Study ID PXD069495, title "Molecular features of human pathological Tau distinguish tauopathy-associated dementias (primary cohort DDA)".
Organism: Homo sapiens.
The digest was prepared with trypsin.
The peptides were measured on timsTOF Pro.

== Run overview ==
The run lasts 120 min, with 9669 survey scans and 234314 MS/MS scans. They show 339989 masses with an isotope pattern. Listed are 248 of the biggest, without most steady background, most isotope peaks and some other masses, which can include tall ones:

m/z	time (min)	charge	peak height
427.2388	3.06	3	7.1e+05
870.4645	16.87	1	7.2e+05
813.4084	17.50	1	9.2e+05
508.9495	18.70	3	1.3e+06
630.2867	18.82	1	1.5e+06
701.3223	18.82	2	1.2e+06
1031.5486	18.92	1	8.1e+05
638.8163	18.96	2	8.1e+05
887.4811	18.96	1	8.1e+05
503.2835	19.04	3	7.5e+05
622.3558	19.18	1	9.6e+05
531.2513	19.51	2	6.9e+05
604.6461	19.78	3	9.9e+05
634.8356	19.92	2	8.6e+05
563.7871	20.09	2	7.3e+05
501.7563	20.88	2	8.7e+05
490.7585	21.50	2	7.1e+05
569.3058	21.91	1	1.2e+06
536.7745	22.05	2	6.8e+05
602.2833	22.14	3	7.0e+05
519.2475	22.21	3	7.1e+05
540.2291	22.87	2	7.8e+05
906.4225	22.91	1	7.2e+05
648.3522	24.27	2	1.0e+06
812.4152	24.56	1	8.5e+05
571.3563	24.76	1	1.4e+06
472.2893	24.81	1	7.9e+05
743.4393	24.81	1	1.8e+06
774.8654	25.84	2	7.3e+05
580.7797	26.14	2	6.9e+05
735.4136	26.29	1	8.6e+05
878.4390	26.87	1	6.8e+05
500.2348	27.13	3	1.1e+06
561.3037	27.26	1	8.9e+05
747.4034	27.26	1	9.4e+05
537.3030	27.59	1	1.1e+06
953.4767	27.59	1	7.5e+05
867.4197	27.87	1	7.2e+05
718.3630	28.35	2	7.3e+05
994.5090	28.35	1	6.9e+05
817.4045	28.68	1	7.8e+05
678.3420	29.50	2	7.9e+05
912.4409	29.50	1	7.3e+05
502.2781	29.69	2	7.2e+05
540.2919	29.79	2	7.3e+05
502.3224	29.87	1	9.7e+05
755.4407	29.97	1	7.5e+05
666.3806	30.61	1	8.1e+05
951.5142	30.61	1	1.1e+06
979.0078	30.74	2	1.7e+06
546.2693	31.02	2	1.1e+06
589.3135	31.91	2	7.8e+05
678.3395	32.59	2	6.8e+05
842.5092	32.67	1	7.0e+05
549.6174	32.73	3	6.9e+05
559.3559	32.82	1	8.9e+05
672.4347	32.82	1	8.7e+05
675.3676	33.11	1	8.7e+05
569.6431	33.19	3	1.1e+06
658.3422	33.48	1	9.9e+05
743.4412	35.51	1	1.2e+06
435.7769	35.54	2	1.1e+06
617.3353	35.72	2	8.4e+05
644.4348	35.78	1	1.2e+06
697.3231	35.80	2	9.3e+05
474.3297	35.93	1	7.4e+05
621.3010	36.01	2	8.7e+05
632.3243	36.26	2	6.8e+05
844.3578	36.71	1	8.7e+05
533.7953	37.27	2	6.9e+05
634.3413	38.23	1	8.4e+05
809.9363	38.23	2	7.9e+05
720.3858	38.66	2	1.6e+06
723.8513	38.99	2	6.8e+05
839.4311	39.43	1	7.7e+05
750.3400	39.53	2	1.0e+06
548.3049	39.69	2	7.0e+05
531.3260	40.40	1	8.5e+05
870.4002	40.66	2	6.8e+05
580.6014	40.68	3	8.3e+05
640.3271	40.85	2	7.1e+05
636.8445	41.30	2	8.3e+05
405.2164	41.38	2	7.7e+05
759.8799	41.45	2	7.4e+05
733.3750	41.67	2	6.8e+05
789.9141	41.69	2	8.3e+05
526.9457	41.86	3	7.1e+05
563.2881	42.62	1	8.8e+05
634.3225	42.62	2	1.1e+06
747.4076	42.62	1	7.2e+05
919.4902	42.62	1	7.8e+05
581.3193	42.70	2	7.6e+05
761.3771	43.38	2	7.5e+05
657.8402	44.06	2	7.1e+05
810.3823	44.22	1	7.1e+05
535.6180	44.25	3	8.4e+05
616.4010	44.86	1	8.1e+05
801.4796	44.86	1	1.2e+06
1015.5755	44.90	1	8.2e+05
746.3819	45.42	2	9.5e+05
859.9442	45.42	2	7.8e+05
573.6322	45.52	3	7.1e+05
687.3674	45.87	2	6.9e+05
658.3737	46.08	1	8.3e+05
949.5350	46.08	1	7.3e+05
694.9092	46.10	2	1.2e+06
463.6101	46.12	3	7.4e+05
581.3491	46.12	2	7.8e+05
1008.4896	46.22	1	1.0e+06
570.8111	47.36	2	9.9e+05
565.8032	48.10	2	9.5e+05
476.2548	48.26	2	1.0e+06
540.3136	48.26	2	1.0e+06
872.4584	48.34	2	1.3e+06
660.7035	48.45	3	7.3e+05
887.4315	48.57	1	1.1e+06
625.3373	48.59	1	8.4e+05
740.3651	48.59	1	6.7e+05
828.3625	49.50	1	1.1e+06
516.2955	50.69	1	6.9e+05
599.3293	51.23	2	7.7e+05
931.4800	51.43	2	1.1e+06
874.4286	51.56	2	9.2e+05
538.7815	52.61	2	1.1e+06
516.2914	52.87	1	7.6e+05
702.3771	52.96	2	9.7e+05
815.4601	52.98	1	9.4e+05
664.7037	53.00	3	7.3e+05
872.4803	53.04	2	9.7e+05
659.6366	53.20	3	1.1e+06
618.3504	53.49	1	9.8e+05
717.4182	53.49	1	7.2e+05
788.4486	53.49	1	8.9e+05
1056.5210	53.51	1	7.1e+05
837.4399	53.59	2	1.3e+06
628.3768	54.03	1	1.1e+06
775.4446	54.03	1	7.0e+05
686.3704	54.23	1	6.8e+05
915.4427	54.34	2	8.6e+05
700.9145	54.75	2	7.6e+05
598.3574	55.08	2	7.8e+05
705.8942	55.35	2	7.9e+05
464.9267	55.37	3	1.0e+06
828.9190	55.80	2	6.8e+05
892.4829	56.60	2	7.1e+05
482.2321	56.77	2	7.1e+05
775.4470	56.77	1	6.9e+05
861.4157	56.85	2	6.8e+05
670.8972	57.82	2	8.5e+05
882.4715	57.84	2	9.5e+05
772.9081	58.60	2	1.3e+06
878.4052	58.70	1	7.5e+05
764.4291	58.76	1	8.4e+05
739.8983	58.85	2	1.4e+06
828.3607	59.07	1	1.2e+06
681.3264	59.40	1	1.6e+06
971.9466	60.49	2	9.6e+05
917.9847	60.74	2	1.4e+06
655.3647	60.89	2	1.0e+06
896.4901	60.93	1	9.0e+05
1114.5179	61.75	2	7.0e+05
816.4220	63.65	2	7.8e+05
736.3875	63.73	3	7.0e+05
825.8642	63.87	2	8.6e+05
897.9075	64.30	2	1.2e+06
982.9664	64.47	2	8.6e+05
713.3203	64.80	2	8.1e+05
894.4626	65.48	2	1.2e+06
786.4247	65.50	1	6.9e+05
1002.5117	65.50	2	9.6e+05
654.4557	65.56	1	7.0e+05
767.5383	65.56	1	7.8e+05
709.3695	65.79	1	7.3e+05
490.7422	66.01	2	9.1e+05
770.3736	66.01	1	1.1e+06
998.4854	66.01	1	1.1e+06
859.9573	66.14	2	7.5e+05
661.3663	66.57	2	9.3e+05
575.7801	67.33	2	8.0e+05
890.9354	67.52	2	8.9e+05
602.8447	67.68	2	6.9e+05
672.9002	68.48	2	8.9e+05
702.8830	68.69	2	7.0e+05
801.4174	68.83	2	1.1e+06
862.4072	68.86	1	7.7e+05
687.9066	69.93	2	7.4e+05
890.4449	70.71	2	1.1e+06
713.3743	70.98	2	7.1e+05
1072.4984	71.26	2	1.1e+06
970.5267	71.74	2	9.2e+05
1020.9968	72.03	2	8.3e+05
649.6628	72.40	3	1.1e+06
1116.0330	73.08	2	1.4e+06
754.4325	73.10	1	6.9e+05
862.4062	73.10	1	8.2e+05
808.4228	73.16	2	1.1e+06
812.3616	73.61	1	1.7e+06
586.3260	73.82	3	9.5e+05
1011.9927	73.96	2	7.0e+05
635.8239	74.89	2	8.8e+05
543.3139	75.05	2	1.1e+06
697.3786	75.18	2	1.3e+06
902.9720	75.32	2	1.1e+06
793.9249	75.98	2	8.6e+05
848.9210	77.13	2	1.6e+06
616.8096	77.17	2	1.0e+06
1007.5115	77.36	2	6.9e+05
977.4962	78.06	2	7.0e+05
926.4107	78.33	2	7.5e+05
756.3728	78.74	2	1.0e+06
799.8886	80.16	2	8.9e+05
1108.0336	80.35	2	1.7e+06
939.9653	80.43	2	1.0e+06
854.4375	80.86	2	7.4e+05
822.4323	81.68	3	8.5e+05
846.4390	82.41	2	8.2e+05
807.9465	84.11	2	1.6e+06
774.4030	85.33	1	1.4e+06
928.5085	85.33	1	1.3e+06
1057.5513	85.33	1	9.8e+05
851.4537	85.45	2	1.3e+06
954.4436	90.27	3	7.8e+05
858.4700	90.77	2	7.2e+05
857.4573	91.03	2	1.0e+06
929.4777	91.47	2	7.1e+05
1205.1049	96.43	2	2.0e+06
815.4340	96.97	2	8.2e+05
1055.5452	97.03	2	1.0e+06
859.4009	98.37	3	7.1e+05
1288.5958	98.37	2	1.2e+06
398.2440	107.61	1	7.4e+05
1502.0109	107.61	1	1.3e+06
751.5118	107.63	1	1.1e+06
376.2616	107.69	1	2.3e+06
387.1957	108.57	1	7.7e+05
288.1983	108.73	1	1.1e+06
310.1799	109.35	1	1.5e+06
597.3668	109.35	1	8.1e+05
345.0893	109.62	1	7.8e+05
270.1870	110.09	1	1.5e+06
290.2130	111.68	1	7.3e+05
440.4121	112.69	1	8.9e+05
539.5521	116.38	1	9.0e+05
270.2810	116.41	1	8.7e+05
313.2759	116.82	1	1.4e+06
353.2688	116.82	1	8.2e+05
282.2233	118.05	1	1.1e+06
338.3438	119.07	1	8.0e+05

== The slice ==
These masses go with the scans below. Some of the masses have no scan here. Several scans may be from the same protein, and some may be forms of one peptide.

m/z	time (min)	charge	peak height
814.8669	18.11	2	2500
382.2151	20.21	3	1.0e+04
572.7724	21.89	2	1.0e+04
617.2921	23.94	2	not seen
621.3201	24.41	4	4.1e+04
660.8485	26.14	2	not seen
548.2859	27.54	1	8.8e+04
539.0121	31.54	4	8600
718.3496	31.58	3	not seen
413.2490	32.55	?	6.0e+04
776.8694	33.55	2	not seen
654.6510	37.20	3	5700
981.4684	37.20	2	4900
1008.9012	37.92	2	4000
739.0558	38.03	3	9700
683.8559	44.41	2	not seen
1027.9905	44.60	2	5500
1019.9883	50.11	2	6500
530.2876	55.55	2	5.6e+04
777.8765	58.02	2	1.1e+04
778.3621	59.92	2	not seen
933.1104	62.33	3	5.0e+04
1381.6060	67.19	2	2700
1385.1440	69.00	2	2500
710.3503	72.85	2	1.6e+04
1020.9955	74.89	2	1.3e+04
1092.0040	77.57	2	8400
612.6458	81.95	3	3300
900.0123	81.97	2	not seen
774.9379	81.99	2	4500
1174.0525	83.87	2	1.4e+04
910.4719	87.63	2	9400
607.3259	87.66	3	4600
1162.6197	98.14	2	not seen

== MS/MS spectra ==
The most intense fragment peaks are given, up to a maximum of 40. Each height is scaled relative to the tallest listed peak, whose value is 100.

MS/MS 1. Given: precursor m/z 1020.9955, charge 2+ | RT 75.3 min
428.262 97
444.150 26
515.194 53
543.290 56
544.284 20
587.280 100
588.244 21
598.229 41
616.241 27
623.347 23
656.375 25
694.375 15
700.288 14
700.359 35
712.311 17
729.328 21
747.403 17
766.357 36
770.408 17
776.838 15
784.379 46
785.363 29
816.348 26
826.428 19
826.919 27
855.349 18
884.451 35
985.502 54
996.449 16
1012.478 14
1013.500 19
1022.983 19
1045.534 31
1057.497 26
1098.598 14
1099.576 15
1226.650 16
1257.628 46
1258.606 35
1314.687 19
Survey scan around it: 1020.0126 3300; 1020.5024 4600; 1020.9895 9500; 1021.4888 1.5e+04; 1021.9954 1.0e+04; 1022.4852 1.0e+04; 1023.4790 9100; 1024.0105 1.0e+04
Annotated peaks: 587.280 -> y5, 700.359 -> y6, 766.357 -> b8-18, 784.379 -> b8, 826.428 -> y15^2+, 996.449 -> b10, 1012.478 -> prec-17^2+, 1045.534 -> y9, 1257.628 -> y11
What it could be:
* ASC[Propionamide]GPPSLPDPTFLPDAER | 90%
Source protein: Centrosomal protein of 170 kDa protein B (CEP170B, Q9Y4F5)

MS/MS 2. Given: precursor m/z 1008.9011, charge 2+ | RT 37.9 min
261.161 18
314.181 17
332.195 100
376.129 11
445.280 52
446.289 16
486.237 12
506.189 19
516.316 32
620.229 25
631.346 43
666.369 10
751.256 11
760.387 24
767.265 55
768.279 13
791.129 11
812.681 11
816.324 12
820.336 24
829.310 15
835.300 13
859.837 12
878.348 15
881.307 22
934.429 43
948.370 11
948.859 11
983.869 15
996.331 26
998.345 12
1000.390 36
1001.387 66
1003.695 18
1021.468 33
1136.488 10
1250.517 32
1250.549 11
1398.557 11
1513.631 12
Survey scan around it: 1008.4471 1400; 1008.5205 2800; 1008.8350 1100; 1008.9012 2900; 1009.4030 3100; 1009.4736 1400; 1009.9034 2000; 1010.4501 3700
Annotated peaks: 314.181 -> y3-18, 332.195 -> y3, 376.129 -> int(NM[Oxidation]N), 445.280 -> y4, 506.189 -> b4, 516.316 -> y5, 620.229 -> b5, 631.346 -> y6, 760.387 -> y7, 767.265 -> b6, 820.336 -> y14^2+, 881.307 -> b7, 934.429 -> y8, 996.331 -> b8, 1000.390 -> prec-17^2+, 1021.468 -> y9, 1136.488 -> y10, 1250.517 -> y11
What it could be:
* DFDQNM[Oxidation]NDSC[Propionamide]EDALANK | 99%
Source protein: Centrosomal protein of 170 kDa protein B (CEP170B, Q9Y4F5)

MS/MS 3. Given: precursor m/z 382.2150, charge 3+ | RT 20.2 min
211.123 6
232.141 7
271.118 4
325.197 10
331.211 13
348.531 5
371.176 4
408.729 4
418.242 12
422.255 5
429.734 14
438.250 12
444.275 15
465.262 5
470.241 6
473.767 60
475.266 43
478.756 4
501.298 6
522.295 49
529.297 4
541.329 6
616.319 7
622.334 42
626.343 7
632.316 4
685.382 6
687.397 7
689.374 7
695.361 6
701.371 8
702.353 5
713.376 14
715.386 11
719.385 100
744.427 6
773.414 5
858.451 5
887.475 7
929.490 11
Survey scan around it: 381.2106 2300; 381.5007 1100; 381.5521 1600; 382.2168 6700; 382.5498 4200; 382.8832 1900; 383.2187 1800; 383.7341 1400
Annotated peaks: 232.141 -> y2, 325.197 -> int(PAR), 331.211 -> y3, 348.531 -> y10^3+, 418.242 -> y4, 422.255 -> int(PARP), 429.734 -> y8-17^2+, 438.250 -> y8^2+, 473.767 -> y9^2+, 475.266 -> y5, 522.295 -> y10^2+, 622.334 -> y6, 626.343 -> int(PARPFG), 701.371 -> y7-18, 702.353 -> y7-17, 719.385 -> y7, 858.451 -> y8-17, 929.490 -> y9-17
What it could be:
* TPARPFGSVGR | 99%
Source protein: Centrosomal protein of 170 kDa protein B (CEP170B, Q9Y4F5)

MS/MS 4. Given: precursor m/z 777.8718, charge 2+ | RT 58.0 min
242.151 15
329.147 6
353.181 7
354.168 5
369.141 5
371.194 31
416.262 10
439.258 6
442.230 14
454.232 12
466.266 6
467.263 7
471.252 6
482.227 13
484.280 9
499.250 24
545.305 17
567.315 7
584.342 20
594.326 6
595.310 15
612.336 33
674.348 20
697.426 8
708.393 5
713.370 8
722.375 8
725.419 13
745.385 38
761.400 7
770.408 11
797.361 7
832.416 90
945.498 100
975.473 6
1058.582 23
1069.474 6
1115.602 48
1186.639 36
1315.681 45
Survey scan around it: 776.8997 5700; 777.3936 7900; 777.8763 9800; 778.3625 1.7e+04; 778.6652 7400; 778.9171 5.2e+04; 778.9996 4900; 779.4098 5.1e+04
Annotated peaks: 797.361 -> y6, 1069.474 -> y9
What it could be:
* DLGSLNGTFVNDM[Oxidation]R | 60%
* anything else | 40%
Source protein: Centrosomal protein of 170 kDa protein B (CEP170B, Q9Y4F5), if the peptide is right

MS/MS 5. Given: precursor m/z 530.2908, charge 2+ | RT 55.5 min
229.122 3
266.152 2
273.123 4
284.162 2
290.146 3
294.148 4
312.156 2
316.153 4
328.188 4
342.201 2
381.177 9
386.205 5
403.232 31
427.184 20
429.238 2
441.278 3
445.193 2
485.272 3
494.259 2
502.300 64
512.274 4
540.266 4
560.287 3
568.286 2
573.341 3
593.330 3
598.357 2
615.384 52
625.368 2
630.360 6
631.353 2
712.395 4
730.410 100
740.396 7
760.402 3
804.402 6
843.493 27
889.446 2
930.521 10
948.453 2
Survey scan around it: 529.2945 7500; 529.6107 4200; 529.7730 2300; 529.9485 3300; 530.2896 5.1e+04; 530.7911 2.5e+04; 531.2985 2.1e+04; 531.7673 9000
Annotated peaks: 273.123 -> y2-17, 290.146 -> y2, 312.156 -> b3-18, 316.153 -> int(SID), 328.188 -> int(DLV), 342.201 -> int(IDL), 386.205 -> y3-17, 403.232 -> y3, 427.184 -> b4-18, 429.238 -> int(SIDL), 445.193 -> b4, 485.272 -> y4-17, 502.300 -> y4, 540.266 -> b5-18, 598.357 -> y5-17, 615.384 -> y5, 712.395 -> y6-18, 730.410 -> y6, 843.493 -> y7, 930.521 -> y8
What it could be:
* ESIDLVLDR | 99%
Source protein: Tubulin alpha-8 chain (TUBA8, Q9NY65)

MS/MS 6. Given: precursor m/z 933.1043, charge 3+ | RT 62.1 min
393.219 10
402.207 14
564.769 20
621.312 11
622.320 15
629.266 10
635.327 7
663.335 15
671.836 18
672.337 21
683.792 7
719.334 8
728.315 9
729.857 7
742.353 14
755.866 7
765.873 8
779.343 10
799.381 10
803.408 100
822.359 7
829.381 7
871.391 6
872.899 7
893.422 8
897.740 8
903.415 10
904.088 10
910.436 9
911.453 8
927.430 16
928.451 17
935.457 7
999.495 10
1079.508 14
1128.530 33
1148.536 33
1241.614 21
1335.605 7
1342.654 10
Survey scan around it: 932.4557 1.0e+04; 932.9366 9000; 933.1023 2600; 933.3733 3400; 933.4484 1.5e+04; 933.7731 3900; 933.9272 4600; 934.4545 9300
Annotated peaks: 402.207 -> y7^2+, 564.769 -> b10^2+, 621.312 -> b11^2+, 629.266 -> b5, 671.836 -> b12^2+, 672.337 -> b12^2+ isotope, 728.315 -> y12^2+, 742.353 -> b6, 803.408 -> y7, 829.381 -> b7, 910.436 -> b8-18, 927.430 -> prec-17^3+, 928.451 -> b8, 999.495 -> b9, 1079.508 -> y9, 1128.530 -> b10, 1241.614 -> b11, 1342.654 -> b12
What it could be:
* AYHEQLSVAEITS[Formyl]SC[Propionamide]FEPNSQMVK | 20%
* AYHEQLSVAEITSS[Formyl]C[Propionamide]FEPNSQMVK | 20%
* anything else | 60%
Positional isomers that this scan does not fully resolve.
Source protein: Tubulin alpha-8 chain (TUBA8, Q9NY65), if the peptide is right

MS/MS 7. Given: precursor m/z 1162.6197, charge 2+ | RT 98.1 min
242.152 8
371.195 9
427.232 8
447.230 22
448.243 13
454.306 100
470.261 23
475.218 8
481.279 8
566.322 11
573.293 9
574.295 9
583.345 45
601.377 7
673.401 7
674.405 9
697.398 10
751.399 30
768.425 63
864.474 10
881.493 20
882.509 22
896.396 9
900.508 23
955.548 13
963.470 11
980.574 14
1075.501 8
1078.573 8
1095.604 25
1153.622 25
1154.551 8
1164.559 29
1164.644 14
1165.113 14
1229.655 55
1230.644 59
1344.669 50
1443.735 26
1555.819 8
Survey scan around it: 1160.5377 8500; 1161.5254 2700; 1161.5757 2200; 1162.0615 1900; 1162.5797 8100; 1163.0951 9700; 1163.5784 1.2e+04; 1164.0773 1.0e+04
Annotated peaks: 242.152 -> b2, 371.195 -> b3, 447.230 -> y4, 470.261 -> b4, 566.322 -> b5-17, 583.345 -> b5, 673.401 -> y6, 697.398 -> b6, 751.399 -> b7-17, 768.425 -> b7, 864.474 -> b8-17, 881.493 -> b8, 980.574 -> b9, 1078.573 -> b10-17, 1095.604 -> b10, 1153.622 -> prec-18^2+, 1229.655 -> y12, 1344.669 -> y13, 1443.735 -> y14
What it could be:
* QLEVINAIVDPSGSLDLLTGNR | 99%
Source protein: Centrosomal protein of 170 kDa protein B (CEP170B, Q9Y4F5)

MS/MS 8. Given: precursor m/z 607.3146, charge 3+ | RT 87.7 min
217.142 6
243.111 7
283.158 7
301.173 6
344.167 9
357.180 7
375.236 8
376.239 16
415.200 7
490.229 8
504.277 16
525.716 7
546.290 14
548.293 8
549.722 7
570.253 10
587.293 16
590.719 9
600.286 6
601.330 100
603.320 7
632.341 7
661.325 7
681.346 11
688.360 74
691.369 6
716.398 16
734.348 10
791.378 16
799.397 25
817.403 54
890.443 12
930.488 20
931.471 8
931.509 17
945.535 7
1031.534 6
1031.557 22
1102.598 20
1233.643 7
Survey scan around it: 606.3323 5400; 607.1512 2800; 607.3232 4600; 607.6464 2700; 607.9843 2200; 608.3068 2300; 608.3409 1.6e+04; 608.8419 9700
Annotated peaks: 301.173 -> y5^2+, 375.236 -> y3, 490.229 -> int(DQVF), 504.277 -> y4, 570.253 -> b5-17, 587.293 -> b5, 601.330 -> y5, 688.360 -> y6, 734.348 -> b6, 791.378 -> b7, 799.397 -> y7-18, 817.403 -> y7, 890.443 -> b8, 930.488 -> y8, 1233.643 -> y11
What it could be:
* MIDQVFGVLESPELSR | 99%
Source protein: Centrosomal protein of 170 kDa protein B (CEP170B, Q9Y4F5)

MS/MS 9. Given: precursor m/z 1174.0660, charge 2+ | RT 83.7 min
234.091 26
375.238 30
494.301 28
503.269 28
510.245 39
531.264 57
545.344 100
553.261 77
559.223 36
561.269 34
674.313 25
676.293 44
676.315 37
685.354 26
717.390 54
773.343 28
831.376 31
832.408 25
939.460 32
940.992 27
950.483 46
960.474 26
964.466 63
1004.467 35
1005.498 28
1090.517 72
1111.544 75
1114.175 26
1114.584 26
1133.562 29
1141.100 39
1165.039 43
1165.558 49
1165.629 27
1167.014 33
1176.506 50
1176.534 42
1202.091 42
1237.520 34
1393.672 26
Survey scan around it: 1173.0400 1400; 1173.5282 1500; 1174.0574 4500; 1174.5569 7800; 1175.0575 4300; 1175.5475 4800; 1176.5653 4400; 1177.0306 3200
Annotated peaks: 375.238 -> y3, 545.344 -> y5, 553.261 -> b6, 717.390 -> y7, 832.408 -> y8, 939.460 -> y18-18^2+, 960.474 -> y9, 1165.039 -> prec-18^2+, 1165.558 -> prec-17^2+
What it could be:
* APGEPTPASFFIGDQN[Deamidated]GDAVLSR | 90%
Source protein: Centrosomal protein of 170 kDa protein B (CEP170B, Q9Y4F5)

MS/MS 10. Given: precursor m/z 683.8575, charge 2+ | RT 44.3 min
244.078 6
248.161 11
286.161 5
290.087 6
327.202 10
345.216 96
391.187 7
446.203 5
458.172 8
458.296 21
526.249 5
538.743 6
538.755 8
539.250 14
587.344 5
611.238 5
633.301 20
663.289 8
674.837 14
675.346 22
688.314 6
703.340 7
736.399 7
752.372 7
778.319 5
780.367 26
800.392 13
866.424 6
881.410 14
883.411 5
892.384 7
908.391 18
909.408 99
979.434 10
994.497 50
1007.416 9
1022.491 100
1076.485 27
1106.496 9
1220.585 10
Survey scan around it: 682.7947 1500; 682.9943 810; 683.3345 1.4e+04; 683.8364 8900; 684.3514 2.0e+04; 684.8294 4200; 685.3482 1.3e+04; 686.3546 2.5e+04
Annotated peaks: 248.161 -> y2, 327.202 -> y3-18, 345.216 -> y3, 446.203 -> b7-18^2+, 458.296 -> y4, 587.344 -> y5, 633.301 -> b5, 674.837 -> prec-18^2+, 675.346 -> prec-17^2+, 752.372 -> a6, 780.367 -> b6, 881.410 -> a7, 892.384 -> b7-17, 909.408 -> b7, 994.497 -> a8, 1022.491 -> b8, 1220.585 -> b10
What it could be:
* REPSYFEIPTK | 99%
Source protein: Centrosomal protein of 170 kDa protein B (CEP170B, Q9Y4F5) (or a close relative)
Probably mixed in: C[Propionamide]DPAGYYC[Propionamide]GFK [z=2] - 458.172 -> b4, 688.314 -> y5, 908.391 -> y7, 979.434 -> y8, 1076.485 -> y9

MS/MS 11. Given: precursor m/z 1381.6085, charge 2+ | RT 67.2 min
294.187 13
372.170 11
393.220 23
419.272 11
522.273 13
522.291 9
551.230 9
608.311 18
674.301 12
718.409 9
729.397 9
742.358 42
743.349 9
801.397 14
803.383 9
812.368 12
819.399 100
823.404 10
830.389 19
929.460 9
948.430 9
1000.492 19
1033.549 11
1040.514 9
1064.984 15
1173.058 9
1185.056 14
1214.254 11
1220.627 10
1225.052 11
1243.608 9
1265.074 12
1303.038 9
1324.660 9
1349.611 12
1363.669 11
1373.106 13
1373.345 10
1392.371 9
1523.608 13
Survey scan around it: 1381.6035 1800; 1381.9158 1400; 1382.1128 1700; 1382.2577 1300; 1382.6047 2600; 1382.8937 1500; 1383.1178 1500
Annotated peaks: 372.170 -> b3, 393.220 -> y3, 608.311 -> y5, 742.358 -> b6, 801.397 -> y7-18, 812.368 -> b7-17, 1324.660 -> b12-18, 1373.106 -> prec-17^2+
What it could be:
* AYHEQLSVAEITSSC[Trioxidation]FEPNSQM[Oxidation]VK | 35%
* anything else | 65%
Source protein: Tubulin alpha-8 chain (TUBA8, Q9NY65), if the peptide is right

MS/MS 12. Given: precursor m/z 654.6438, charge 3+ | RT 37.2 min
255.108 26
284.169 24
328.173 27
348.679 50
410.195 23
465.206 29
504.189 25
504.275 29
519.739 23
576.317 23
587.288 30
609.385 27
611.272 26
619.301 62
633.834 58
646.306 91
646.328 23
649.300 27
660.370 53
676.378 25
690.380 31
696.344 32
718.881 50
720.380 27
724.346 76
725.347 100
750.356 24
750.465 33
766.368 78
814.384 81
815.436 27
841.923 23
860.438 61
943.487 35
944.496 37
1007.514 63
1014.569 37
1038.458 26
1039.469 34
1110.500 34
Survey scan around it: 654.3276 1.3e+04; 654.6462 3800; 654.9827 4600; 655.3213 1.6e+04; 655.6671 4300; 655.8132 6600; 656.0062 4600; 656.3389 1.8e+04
Annotated peaks: 504.275 -> y5, 519.739 -> b9^2+, 611.272 -> y12-17^2+, 619.301 -> y6, 696.344 -> a6, 724.346 -> b6, 766.368 -> y7, 1038.458 -> b9, 1039.469 -> y10, 1110.500 -> y11
What it could be:
* C[Propionamide]LEHGIQADGTFDAQASK | 90%
Source protein: Tubulin alpha-8 chain (TUBA8, Q9NY65)

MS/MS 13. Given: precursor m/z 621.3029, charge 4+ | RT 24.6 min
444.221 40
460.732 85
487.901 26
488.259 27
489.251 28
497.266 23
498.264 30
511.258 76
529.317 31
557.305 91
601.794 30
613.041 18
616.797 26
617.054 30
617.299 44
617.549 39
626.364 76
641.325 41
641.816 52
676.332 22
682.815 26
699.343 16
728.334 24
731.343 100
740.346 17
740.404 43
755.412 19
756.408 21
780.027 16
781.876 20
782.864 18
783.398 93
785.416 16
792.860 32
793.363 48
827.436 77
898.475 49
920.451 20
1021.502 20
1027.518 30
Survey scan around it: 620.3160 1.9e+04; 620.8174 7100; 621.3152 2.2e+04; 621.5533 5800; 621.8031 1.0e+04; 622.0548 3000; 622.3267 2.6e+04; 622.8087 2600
Annotated peaks: 444.221 -> b4, 460.732 -> b8^2+, 487.901 -> y12^3+, 511.258 -> b9^2+, 529.317 -> y4, 557.305 -> b5, 616.797 -> prec-18^4+, 617.054 -> prec-17^4+, 617.299 -> prec-17^4+ isotope, 617.549 -> prec-17^4+ 2nd isotope, 626.364 -> y5, 641.325 -> b11^2+, 682.815 -> y11^2+, 728.334 -> b12^2+, 731.343 -> y12^2+, 740.404 -> y6, 781.876 -> y13^2+, 783.398 -> b7, 792.860 -> b13^2+, 793.363 -> b13^2+ isotope, 827.436 -> y7, 898.475 -> y8, 920.451 -> b8, 1021.502 -> b9, 1027.518 -> y9
What it could be:
* RSEALPEHTPYC[Propionamide]EASNPRPEK | 99%
Source protein: Centrosomal protein of 170 kDa protein B (CEP170B, Q9Y4F5)

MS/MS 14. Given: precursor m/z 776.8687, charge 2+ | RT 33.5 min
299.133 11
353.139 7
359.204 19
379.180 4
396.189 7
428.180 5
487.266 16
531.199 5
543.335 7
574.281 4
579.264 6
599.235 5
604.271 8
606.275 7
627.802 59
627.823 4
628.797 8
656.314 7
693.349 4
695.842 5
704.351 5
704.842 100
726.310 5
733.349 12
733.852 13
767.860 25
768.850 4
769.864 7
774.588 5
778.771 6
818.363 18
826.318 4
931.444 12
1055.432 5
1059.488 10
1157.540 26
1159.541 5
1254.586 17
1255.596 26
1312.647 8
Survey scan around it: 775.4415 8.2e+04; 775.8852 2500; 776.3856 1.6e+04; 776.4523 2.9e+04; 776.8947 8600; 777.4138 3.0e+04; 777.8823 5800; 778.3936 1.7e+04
Annotated peaks: 299.133 -> b4, 359.204 -> y3, 396.189 -> b5, 487.266 -> y4, 579.264 -> y10^2+, 604.271 -> b7-18, 627.802 -> y11^2+, 656.314 -> y12^2+, 695.842 -> y13-18^2+, 704.842 -> y13^2+, 733.349 -> y14^2+, 733.852 -> y14^2+ isotope, 767.860 -> prec-18^2+, 818.363 -> y7, 931.444 -> y8, 1157.540 -> y10, 1254.586 -> y11
What it could be:
* SGPGPPELDSEQPSR | 99%
Source protein: Centrosomal protein of 170 kDa protein B (CEP170B, Q9Y4F5)

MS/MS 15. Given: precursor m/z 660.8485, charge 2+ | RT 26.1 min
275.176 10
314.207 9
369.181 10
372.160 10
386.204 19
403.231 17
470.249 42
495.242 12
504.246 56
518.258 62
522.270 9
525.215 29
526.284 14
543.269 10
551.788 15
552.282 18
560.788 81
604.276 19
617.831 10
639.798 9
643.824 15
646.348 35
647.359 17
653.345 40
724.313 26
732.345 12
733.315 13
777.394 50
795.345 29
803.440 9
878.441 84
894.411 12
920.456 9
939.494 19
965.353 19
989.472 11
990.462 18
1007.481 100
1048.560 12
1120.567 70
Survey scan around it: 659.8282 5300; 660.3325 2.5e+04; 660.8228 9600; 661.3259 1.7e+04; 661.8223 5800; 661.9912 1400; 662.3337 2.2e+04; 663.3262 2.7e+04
Annotated peaks: 314.207 -> b3, 386.204 -> y3-17, 403.231 -> y3, 495.242 -> y8-18^2+, 504.246 -> y8^2+, 518.258 -> y4, 526.284 -> b5-18, 551.788 -> y9-18^2+, 560.788 -> y9^2+, 646.348 -> y5, 777.394 -> y6, 803.440 -> b7, 878.441 -> y7, 989.472 -> y8-18, 990.462 -> y8-17, 1007.481 -> y8, 1120.567 -> y9
What it could be:
* SIIETMKDQQK | 99%
Source protein: SH3 domain-containing kinase-binding protein 1 (SH3KBP1, Q96B97)

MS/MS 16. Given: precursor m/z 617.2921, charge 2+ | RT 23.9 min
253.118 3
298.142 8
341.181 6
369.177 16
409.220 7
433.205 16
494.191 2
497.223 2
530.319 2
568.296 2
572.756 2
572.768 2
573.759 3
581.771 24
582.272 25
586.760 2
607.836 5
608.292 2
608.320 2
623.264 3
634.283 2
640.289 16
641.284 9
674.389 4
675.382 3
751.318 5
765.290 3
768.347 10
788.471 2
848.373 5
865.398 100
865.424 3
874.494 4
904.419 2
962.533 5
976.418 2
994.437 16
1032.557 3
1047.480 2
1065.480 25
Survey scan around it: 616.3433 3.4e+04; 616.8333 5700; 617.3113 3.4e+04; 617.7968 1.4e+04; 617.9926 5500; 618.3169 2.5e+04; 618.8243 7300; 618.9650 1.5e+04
Annotated peaks: 298.142 -> int(PAE), 341.181 -> a4, 369.177 -> b4, 409.220 -> y3, 433.205 -> y7^2+, 572.768 -> y10-18^2+, 581.771 -> y10^2+, 582.272 -> y10^2+ isotope, 623.264 -> y5-17, 634.283 -> b7-17, 640.289 -> y5, 751.318 -> y6-17, 768.347 -> y6, 848.373 -> y7-17, 865.398 -> y7, 994.437 -> y8, 1065.480 -> y9
What it could be:
* APAEPQGC[Propionamide]SFR | 99%
Source protein: Centrosomal protein of 170 kDa protein B (CEP170B, Q9Y4F5)

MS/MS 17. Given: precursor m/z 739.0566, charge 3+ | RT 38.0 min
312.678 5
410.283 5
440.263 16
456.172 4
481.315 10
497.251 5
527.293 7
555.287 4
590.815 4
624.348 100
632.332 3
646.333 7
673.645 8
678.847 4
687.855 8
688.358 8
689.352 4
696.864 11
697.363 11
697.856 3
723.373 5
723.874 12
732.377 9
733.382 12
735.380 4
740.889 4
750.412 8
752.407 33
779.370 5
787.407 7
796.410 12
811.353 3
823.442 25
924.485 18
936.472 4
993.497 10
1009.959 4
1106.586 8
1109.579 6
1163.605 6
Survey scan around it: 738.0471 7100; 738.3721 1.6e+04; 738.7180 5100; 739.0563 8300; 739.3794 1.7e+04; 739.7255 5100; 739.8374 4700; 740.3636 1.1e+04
Annotated peaks: 312.678 -> y6^2+, 410.283 -> b4, 440.263 -> y4, 456.172 -> int(PGDGE), 481.315 -> b5, 497.251 -> b11^2+, 527.293 -> y5, 555.287 -> y11^2+, 624.348 -> y6, 646.333 -> b14^2+, 687.855 -> b15-18^2+, 688.358 -> b15-17^2+, 696.864 -> b15^2+, 697.363 -> b15^2+ isotope, 723.373 -> b16-18^2+, 723.874 -> b16-17^2+, 732.377 -> b16^2+, 733.382 -> y15^2+, 735.380 -> y7-17, 750.412 -> b8, 752.407 -> y7, 787.407 -> b17-18^2+, 796.410 -> b17^2+, 823.442 -> y8, 924.485 -> y9, 936.472 -> b10, 993.497 -> b11, 1106.586 -> b12, 1109.579 -> y11, 1163.605 -> b13
What it could be:
* KPLAAPGDGEGLGQTAQPSPPAR | 99%
Source protein: Centrosomal protein of 170 kDa protein B (CEP170B, Q9Y4F5)

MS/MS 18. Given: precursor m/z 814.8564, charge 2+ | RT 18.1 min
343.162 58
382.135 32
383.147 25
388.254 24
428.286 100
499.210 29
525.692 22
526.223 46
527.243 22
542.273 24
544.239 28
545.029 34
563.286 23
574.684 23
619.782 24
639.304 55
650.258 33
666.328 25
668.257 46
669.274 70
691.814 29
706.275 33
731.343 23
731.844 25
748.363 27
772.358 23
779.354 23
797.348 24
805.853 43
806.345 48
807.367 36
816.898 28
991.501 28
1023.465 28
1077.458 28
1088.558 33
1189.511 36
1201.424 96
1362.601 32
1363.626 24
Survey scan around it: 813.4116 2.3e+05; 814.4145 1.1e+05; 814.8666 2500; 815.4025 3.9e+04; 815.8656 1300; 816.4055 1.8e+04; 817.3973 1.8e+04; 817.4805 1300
Annotated peaks: 382.135 -> b3, 428.286 -> y4, 650.258 -> b6-18, 668.257 -> b6, 805.853 -> prec-18^2+, 806.345 -> prec-17^2+, 1201.424 -> b11, 1362.601 -> y13
What it could be:
* HEDGTQSDSEDPLAK | 90%
Source protein: Centrosomal protein of 170 kDa protein B (CEP170B, Q9Y4F5)

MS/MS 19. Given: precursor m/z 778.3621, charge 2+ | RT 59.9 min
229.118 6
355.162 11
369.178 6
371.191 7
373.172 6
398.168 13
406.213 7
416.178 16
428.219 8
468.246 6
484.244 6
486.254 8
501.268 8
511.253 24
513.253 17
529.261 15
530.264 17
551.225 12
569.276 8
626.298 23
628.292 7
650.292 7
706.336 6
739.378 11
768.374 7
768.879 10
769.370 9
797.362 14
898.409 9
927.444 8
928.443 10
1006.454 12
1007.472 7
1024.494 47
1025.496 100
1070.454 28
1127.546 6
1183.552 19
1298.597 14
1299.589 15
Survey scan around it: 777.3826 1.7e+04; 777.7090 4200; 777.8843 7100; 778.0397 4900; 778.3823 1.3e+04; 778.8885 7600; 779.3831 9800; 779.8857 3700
Annotated peaks: 229.118 -> b2, 355.162 -> b4-18, 373.172 -> b4, 468.246 -> b5-18, 486.254 -> b5, 551.225 -> y4, 650.292 -> y5, 797.362 -> y6, 898.409 -> y7, 1006.454 -> y9-64, 1070.454 -> y9, 1183.552 -> y10
What it could be:
* DLGSLN[Deamidated]GTFVNDM[Oxidation]R | 95%
Source protein: Centrosomal protein of 170 kDa protein B (CEP170B, Q9Y4F5)

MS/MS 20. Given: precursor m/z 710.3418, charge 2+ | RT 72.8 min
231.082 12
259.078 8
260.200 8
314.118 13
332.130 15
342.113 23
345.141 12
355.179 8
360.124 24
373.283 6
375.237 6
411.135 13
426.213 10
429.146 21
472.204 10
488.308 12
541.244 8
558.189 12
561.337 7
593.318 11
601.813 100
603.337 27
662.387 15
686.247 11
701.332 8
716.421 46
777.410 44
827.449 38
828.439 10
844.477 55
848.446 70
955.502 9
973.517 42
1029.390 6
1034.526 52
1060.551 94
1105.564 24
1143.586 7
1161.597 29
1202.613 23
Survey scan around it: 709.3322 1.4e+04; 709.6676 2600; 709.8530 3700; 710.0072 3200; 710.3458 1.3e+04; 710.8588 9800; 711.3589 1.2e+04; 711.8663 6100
Annotated peaks: no assignments
What it could be: unidentified
Seems to contain ions of: AFPAWADTSVLSR [z=2] - 375.237 -> y3, 561.337 -> y5, 662.387 -> y6, 777.410 -> y7, 848.446 -> y8, 1034.526 -> y9, 1105.564 -> y10, 1202.613 -> y11

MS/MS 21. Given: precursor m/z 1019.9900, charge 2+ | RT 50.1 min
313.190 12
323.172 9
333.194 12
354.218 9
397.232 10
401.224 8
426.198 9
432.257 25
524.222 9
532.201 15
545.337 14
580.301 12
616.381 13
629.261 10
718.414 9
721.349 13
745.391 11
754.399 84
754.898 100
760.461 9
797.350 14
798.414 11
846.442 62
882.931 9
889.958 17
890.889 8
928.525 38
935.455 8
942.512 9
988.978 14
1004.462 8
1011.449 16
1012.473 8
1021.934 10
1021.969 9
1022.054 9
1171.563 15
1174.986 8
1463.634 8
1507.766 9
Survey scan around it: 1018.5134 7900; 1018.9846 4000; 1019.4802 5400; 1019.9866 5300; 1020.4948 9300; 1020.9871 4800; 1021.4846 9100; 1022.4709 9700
Annotated peaks: 333.194 -> y3, 432.257 -> y4, 545.337 -> y5, 616.381 -> y6, 629.261 -> b6, 745.391 -> y16-18^2+, 754.399 -> y16^2+, 754.898 -> y16^2+ isotope, 797.350 -> b8, 846.442 -> y18^2+, 889.958 -> y19^2+, 928.525 -> y10
What it could be:
* EMSPSPPAAQDPGGTALVSAR | 99%
Source protein: Centrosomal protein of 170 kDa protein B (CEP170B, Q9Y4F5)

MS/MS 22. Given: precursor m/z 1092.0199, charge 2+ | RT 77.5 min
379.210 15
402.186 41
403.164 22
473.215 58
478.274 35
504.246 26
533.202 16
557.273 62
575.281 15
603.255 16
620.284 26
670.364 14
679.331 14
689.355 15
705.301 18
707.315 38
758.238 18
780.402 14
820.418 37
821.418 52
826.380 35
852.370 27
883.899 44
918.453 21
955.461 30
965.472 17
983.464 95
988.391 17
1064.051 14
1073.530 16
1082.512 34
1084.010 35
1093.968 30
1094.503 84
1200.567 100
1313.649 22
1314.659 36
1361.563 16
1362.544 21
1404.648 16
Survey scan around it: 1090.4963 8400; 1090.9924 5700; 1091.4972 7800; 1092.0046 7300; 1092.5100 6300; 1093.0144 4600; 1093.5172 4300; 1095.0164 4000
Annotated peaks: 473.215 -> b4, 603.255 -> b5-17, 620.284 -> b5, 707.315 -> b6, 852.370 -> b7-18, 955.461 -> a8, 983.464 -> b8, 1200.567 -> y10, 1313.649 -> y11
What it could be:
* C[Propionamide]QVAFSYLPQNDDELELK | 90%
Source protein: SH3 domain-containing kinase-binding protein 1 (SH3KBP1, Q96B97)

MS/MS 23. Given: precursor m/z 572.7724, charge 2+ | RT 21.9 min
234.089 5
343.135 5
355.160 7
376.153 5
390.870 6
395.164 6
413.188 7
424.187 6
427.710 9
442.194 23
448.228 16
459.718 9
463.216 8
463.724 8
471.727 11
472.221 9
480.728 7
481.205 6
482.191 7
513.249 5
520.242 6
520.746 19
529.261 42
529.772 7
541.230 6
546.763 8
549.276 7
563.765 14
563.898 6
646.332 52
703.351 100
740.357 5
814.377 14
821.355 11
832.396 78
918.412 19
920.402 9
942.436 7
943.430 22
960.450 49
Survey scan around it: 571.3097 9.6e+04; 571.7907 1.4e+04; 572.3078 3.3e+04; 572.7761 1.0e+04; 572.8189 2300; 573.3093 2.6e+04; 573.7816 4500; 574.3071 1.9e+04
Annotated peaks: 355.160 -> int(PQE), 424.187 -> b4-18, 442.194 -> b4, 448.228 -> y3, 471.727 -> y8-18^2+, 472.221 -> y8-17^2+, 480.728 -> y8^2+, 481.205 -> b5-18, 482.191 -> b5-17, 520.242 -> y9-18^2+, 520.746 -> y9-17^2+, 529.261 -> y9^2+, 549.276 -> y4, 563.765 -> prec-18^2+, 646.332 -> y5, 703.351 -> y6, 814.377 -> y7-18, 832.396 -> y7, 942.436 -> y8-18, 943.430 -> y8-17, 960.450 -> y8
What it could be:
* SPQEGPTWSR | 99%
Source protein: Centrosomal protein of 170 kDa protein B (CEP170B, Q9Y4F5)

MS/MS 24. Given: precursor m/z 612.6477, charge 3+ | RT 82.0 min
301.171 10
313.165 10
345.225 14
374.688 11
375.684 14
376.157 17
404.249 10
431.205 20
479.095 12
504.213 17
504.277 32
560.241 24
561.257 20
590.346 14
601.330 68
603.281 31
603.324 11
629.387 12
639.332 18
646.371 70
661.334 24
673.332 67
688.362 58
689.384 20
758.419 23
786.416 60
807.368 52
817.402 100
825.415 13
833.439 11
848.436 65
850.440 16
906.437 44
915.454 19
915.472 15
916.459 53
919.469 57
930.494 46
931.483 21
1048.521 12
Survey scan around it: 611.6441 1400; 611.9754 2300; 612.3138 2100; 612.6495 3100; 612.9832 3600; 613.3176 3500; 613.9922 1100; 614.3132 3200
Relative to scan 8, the neutral mass is about 16.00 Da heavier. Recurring here: scan 8's y4, y5, y5^2+, y6, y7 and y8. Moved by the same mass: scan 8's b5 to 603.281, b7 to 807.368, b8 to 906.437.
Annotated peaks: 301.171 -> y5^2+, 376.157 -> b3, 504.213 -> b4, 504.277 -> y4, 601.330 -> y5, 603.281 -> b5, 688.362 -> y6, 807.368 -> b7, 817.402 -> y7, 906.437 -> b8, 930.494 -> y8
What it could be:
* M[Oxidation]IDQVFGVLESPELSR | 99%
Source protein: Centrosomal protein of 170 kDa protein B (CEP170B, Q9Y4F5)

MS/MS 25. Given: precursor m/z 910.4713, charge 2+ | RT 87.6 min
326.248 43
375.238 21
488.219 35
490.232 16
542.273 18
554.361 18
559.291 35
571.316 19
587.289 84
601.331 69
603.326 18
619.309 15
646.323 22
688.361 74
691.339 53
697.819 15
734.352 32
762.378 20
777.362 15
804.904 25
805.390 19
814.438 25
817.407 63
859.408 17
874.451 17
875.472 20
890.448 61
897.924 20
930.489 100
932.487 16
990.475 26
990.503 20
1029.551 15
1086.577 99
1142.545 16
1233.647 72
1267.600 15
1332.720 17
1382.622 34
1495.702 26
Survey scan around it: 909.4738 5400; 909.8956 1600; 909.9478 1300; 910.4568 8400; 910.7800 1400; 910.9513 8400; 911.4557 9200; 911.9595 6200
Same neutral mass as scan 8, in a different charge state and at about the same time. The peaks in common include scan 8's b6, b8, y3, y5, y6, y7, y8 and y11.
Annotated peaks: 375.238 -> y3, 488.219 -> b4, 490.232 -> int(DQVF), 559.291 -> a5, 587.289 -> b5, 601.331 -> y5, 688.361 -> y6, 734.352 -> b6, 817.407 -> y7, 890.448 -> b8, 930.489 -> y8, 1029.551 -> y9, 1086.577 -> y10, 1233.647 -> y11, 1332.720 -> y12
What it could be:
* MIDQVFGVLESPELSR | 99%
Source protein: Centrosomal protein of 170 kDa protein B (CEP170B, Q9Y4F5)
Probably mixed in: LVILDNYDLASEWAAK [z=2] - 691.339 -> y6, 762.378 -> y7, 1267.600 -> y11, 1382.622 -> y12, 1495.702 -> y13

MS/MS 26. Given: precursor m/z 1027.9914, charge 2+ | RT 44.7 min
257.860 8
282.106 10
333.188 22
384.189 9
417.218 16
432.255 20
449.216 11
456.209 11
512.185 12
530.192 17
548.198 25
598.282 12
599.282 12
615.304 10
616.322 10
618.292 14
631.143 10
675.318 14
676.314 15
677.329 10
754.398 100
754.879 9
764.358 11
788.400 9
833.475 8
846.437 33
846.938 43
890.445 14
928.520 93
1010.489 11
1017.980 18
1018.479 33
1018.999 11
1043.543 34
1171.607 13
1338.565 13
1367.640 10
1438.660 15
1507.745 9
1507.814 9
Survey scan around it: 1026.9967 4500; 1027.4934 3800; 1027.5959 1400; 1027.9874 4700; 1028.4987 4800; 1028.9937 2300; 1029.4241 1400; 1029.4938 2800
Compared with scan 21, the neutral mass is about 16.00 Da heavier. Shared peaks include scan 21's y3, y4, y10, y16^2+ and y18^2+.
Annotated peaks: 333.188 -> y3, 384.189 -> int(PGGTA), 432.255 -> y4, 530.192 -> b5-18, 548.198 -> b5, 754.398 -> y16^2+, 846.437 -> y18^2+, 846.938 -> y18^2+ isotope, 928.520 -> y10, 1018.999 -> prec-18^2+, 1043.543 -> y11, 1171.607 -> y12, 1338.565 -> b14
What it could be:
* EM[Oxidation]SPSPPAAQDPGGTALVSAR | 90%
Source protein: Centrosomal protein of 170 kDa protein B (CEP170B, Q9Y4F5)

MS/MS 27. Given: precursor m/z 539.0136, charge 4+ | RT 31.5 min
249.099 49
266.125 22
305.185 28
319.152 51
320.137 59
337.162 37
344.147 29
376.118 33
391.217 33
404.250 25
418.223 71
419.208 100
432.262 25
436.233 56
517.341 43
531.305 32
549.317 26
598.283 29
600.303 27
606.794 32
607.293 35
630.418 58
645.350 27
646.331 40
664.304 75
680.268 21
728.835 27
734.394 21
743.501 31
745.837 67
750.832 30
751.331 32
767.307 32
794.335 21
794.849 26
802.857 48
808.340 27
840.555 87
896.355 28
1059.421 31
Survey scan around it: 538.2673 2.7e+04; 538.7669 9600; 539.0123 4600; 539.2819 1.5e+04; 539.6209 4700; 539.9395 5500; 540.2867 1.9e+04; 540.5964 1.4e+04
Annotated peaks: 249.099 -> b2-17, 266.125 -> b2, 319.152 -> b3-18, 320.137 -> b3-17, 337.162 -> b3, 418.223 -> b4-18, 419.208 -> b4-17, 432.262 -> y3, 436.233 -> b4, 531.305 -> b5-18, 549.317 -> b5, 598.283 -> y9-17^2+, 606.794 -> y9^2+, 607.293 -> y9^2+ isotope, 645.350 -> b6-18, 646.331 -> b6-17, 664.304 -> y10^2+, 745.837 -> y11^2+, 794.335 -> y12-17^2+, 802.857 -> y12^2+
What it could be:
* QHAVINYDQDRDEHWVK | 99%
Source protein: Centrosomal protein of 170 kDa protein B (CEP170B, Q9Y4F5)

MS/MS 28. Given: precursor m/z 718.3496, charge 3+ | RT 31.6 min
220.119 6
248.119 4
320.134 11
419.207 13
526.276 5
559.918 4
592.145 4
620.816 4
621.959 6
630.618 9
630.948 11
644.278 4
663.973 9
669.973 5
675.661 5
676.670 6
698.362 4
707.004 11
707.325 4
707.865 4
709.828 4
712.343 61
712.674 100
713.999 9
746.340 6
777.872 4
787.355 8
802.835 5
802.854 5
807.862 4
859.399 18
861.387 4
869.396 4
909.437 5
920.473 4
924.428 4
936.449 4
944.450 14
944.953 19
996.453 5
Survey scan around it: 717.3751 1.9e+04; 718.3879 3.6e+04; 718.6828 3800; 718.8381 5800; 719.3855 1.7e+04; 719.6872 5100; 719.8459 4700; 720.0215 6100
Annotated peaks: 320.134 -> b3-17, 419.207 -> b4-17, 675.661 -> y16^3+, 698.362 -> y5, 712.343 -> prec-18^3+, 712.674 -> prec-17^3+, 802.854 -> y12^2+, 859.399 -> y13^2+, 861.387 -> b14^2+, 924.428 -> b8-17, 944.450 -> y15^2+, 944.953 -> y15^2+ isotope
What it could be:
* QHAVINYDQDRDEHWVK | 90%
Source protein: Centrosomal protein of 170 kDa protein B (CEP170B, Q9Y4F5)

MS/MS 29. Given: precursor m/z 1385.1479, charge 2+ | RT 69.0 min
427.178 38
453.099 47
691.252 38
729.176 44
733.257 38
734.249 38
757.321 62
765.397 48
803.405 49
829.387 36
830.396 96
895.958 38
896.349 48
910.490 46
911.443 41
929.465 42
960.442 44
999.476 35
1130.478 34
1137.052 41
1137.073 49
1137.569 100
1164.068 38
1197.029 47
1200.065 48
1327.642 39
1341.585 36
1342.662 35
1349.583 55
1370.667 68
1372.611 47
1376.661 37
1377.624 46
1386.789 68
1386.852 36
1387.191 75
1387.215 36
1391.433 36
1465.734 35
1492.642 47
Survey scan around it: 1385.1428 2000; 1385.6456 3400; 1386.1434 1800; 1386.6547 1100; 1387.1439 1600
Annotated peaks: 803.405 -> y7, 829.387 -> b7, 911.443 -> b8-17, 999.476 -> b9, 1197.029 -> b21^2+, 1342.662 -> b12
What it could be:
* AYHEQLSVAEITSSC[Propionamide]FEPNSQMVK | 60%
* anything else | 40%
Source protein: Tubulin alpha-8 chain (TUBA8, Q9NY65), if the peptide is right

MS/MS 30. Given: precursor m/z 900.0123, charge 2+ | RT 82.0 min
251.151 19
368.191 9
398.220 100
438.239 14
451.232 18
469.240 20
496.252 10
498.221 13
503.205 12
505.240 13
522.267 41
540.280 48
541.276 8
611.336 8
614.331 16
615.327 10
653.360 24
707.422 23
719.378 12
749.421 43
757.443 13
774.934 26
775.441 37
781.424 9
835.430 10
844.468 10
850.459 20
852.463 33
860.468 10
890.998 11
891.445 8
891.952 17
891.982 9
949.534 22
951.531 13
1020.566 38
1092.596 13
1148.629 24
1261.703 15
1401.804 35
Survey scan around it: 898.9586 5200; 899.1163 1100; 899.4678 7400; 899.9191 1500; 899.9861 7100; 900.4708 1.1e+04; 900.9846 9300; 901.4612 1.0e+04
Annotated peaks: 251.151 -> b2, 398.220 -> b3, 707.422 -> b6, 757.443 -> y7, 774.934 -> y14^2+, 775.441 -> y14^2+ isotope, 890.998 -> prec-18^2+, 1092.596 -> y10, 1401.804 -> y13
What it could be:
* IHFPLVTYAPIISAEK | 90%
Source protein: Tubulin alpha-8 chain (TUBA8, Q9NY65)

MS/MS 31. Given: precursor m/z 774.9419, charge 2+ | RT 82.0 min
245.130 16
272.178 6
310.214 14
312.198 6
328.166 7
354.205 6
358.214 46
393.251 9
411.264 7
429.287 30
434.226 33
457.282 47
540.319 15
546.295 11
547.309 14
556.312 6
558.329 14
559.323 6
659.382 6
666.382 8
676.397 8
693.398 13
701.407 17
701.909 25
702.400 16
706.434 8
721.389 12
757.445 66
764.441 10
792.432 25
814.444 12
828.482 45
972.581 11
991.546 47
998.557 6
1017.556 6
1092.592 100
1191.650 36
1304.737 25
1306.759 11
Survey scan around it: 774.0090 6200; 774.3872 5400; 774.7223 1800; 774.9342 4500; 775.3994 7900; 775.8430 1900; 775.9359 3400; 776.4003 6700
Against scan 30, the neutral mass is about 250.14 Da lighter. Shared peaks include scan 30's y7 and y10. Shifted by that mass: scan 30's b6 to 457.282 (b4 here).
Annotated peaks: 245.130 -> b2, 310.214 -> int(PLV), 358.214 -> b3, 411.264 -> int(PLVT), 429.287 -> a4, 434.226 -> y4, 457.282 -> b4, 540.319 -> b5-18, 547.309 -> y5, 558.329 -> b5, 693.398 -> a6, 701.407 -> y13^2+, 701.909 -> y13^2+ isotope, 721.389 -> b6, 757.445 -> y7, 792.432 -> b7, 828.482 -> y8, 991.546 -> y9, 1092.592 -> y10, 1191.650 -> y11, 1304.737 -> y12
What it could be:
* FPLVTYAPIISAEK | 99%
Source protein: Tubulin alpha-8 chain (TUBA8, Q9NY65)

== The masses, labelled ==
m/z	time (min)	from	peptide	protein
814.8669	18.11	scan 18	HEDGTQSDSEDPLAK	CEP170B
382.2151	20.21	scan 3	TPARPFGSVGR	CEP170B
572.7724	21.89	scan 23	SPQEGPTWSR	CEP170B
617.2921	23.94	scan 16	APAEPQGC[Propionamide]SFR	CEP170B
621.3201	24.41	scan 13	RSEALPEHTPYC[Propionamide]EASNPRPEK	CEP170B
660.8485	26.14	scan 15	SIIETMKDQQK	SH3KBP1
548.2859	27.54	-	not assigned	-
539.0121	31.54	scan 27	QHAVINYDQDRDEHWVK	CEP170B
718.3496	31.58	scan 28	QHAVINYDQDRDEHWVK	CEP170B
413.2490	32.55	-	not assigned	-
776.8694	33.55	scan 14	SGPGPPELDSEQPSR	CEP170B
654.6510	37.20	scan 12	C[Propionamide]LEHGIQADGTFDAQASK	TUBA8
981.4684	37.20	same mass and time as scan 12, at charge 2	C[Propionamide]LEHGIQADGTFDAQASK	TUBA8
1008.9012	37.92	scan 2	DFDQNM[Oxidation]NDSC[Propionamide]EDALANK	CEP170B
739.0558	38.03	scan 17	KPLAAPGDGEGLGQTAQPSPPAR	CEP170B
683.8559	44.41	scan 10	REPSYFEIPTK	CEP170B (or a close relative)
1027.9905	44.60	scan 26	EM[Oxidation]SPSPPAAQDPGGTALVSAR	CEP170B
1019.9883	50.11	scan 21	EMSPSPPAAQDPGGTALVSAR	CEP170B
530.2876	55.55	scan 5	ESIDLVLDR	TUBA8
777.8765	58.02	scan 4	DLGSLNGTFVNDM[Oxidation]R (uncertain)	CEP170B, if the peptide is right
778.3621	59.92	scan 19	DLGSLN[Deamidated]GTFVNDM[Oxidation]R	CEP170B
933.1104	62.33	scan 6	AYHEQLSVAEITS[Formyl]SC[Propionamide]FEPNSQMVK (only a guess)	TUBA8, if the peptide is right
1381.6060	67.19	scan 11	AYHEQLSVAEITSSC[Trioxidation]FEPNSQM[Oxidation]VK (only a guess)	TUBA8, if the peptide is right
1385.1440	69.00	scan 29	AYHEQLSVAEITSSC[Propionamide]FEPNSQMVK (uncertain)	TUBA8, if the peptide is right
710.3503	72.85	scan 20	not assigned	-
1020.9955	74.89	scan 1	ASC[Propionamide]GPPSLPDPTFLPDAER	CEP170B
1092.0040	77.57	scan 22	C[Propionamide]QVAFSYLPQNDDELELK	SH3KBP1
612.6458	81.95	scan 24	M[Oxidation]IDQVFGVLESPELSR	CEP170B
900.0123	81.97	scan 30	IHFPLVTYAPIISAEK	TUBA8
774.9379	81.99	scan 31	FPLVTYAPIISAEK	TUBA8
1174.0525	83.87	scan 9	APGEPTPASFFIGDQN[Deamidated]GDAVLSR	CEP170B
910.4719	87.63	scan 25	MIDQVFGVLESPELSR	CEP170B
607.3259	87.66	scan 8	MIDQVFGVLESPELSR	CEP170B
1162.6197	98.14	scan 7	QLEVINAIVDPSGSLDLLTGNR	CEP170B

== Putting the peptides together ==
- Scans 1, 2, 3, 7, 8, 9, 10, 13, 14, 16, 17, 18, 19, 21, 23, 24, 25, 26, 27 and 28: 16 peptides of Centrosomal protein of 170 kDa protein B (CEP170B, Q9Y4F5). These scans cover residues 42-72, 130-150, 210-231, 354-368, 485-495, 587-602, 721-735, 772-781, 788-833, 984-1004, 1405-1421, 1505-1526 and 1568-1586 of its 1589 residues. 1 of the peptides could also come from a close relative. Scan 4 may belong here too.
- Scans 5, 12, 30 and 31: 4 peptides of Tubulin alpha-8 chain (TUBA8, Q9NY65). These scans cover residues 25-42, 113-121 and 265-280 of its 449 residues. Scans 6, 11 and 29 may belong here too.
- Scans 15 and 22: 2 peptides of SH3 domain-containing kinase-binding protein 1 (SH3KBP1, Q96B97). These scans cover residues 103-120 and 621-631 of its 665 residues.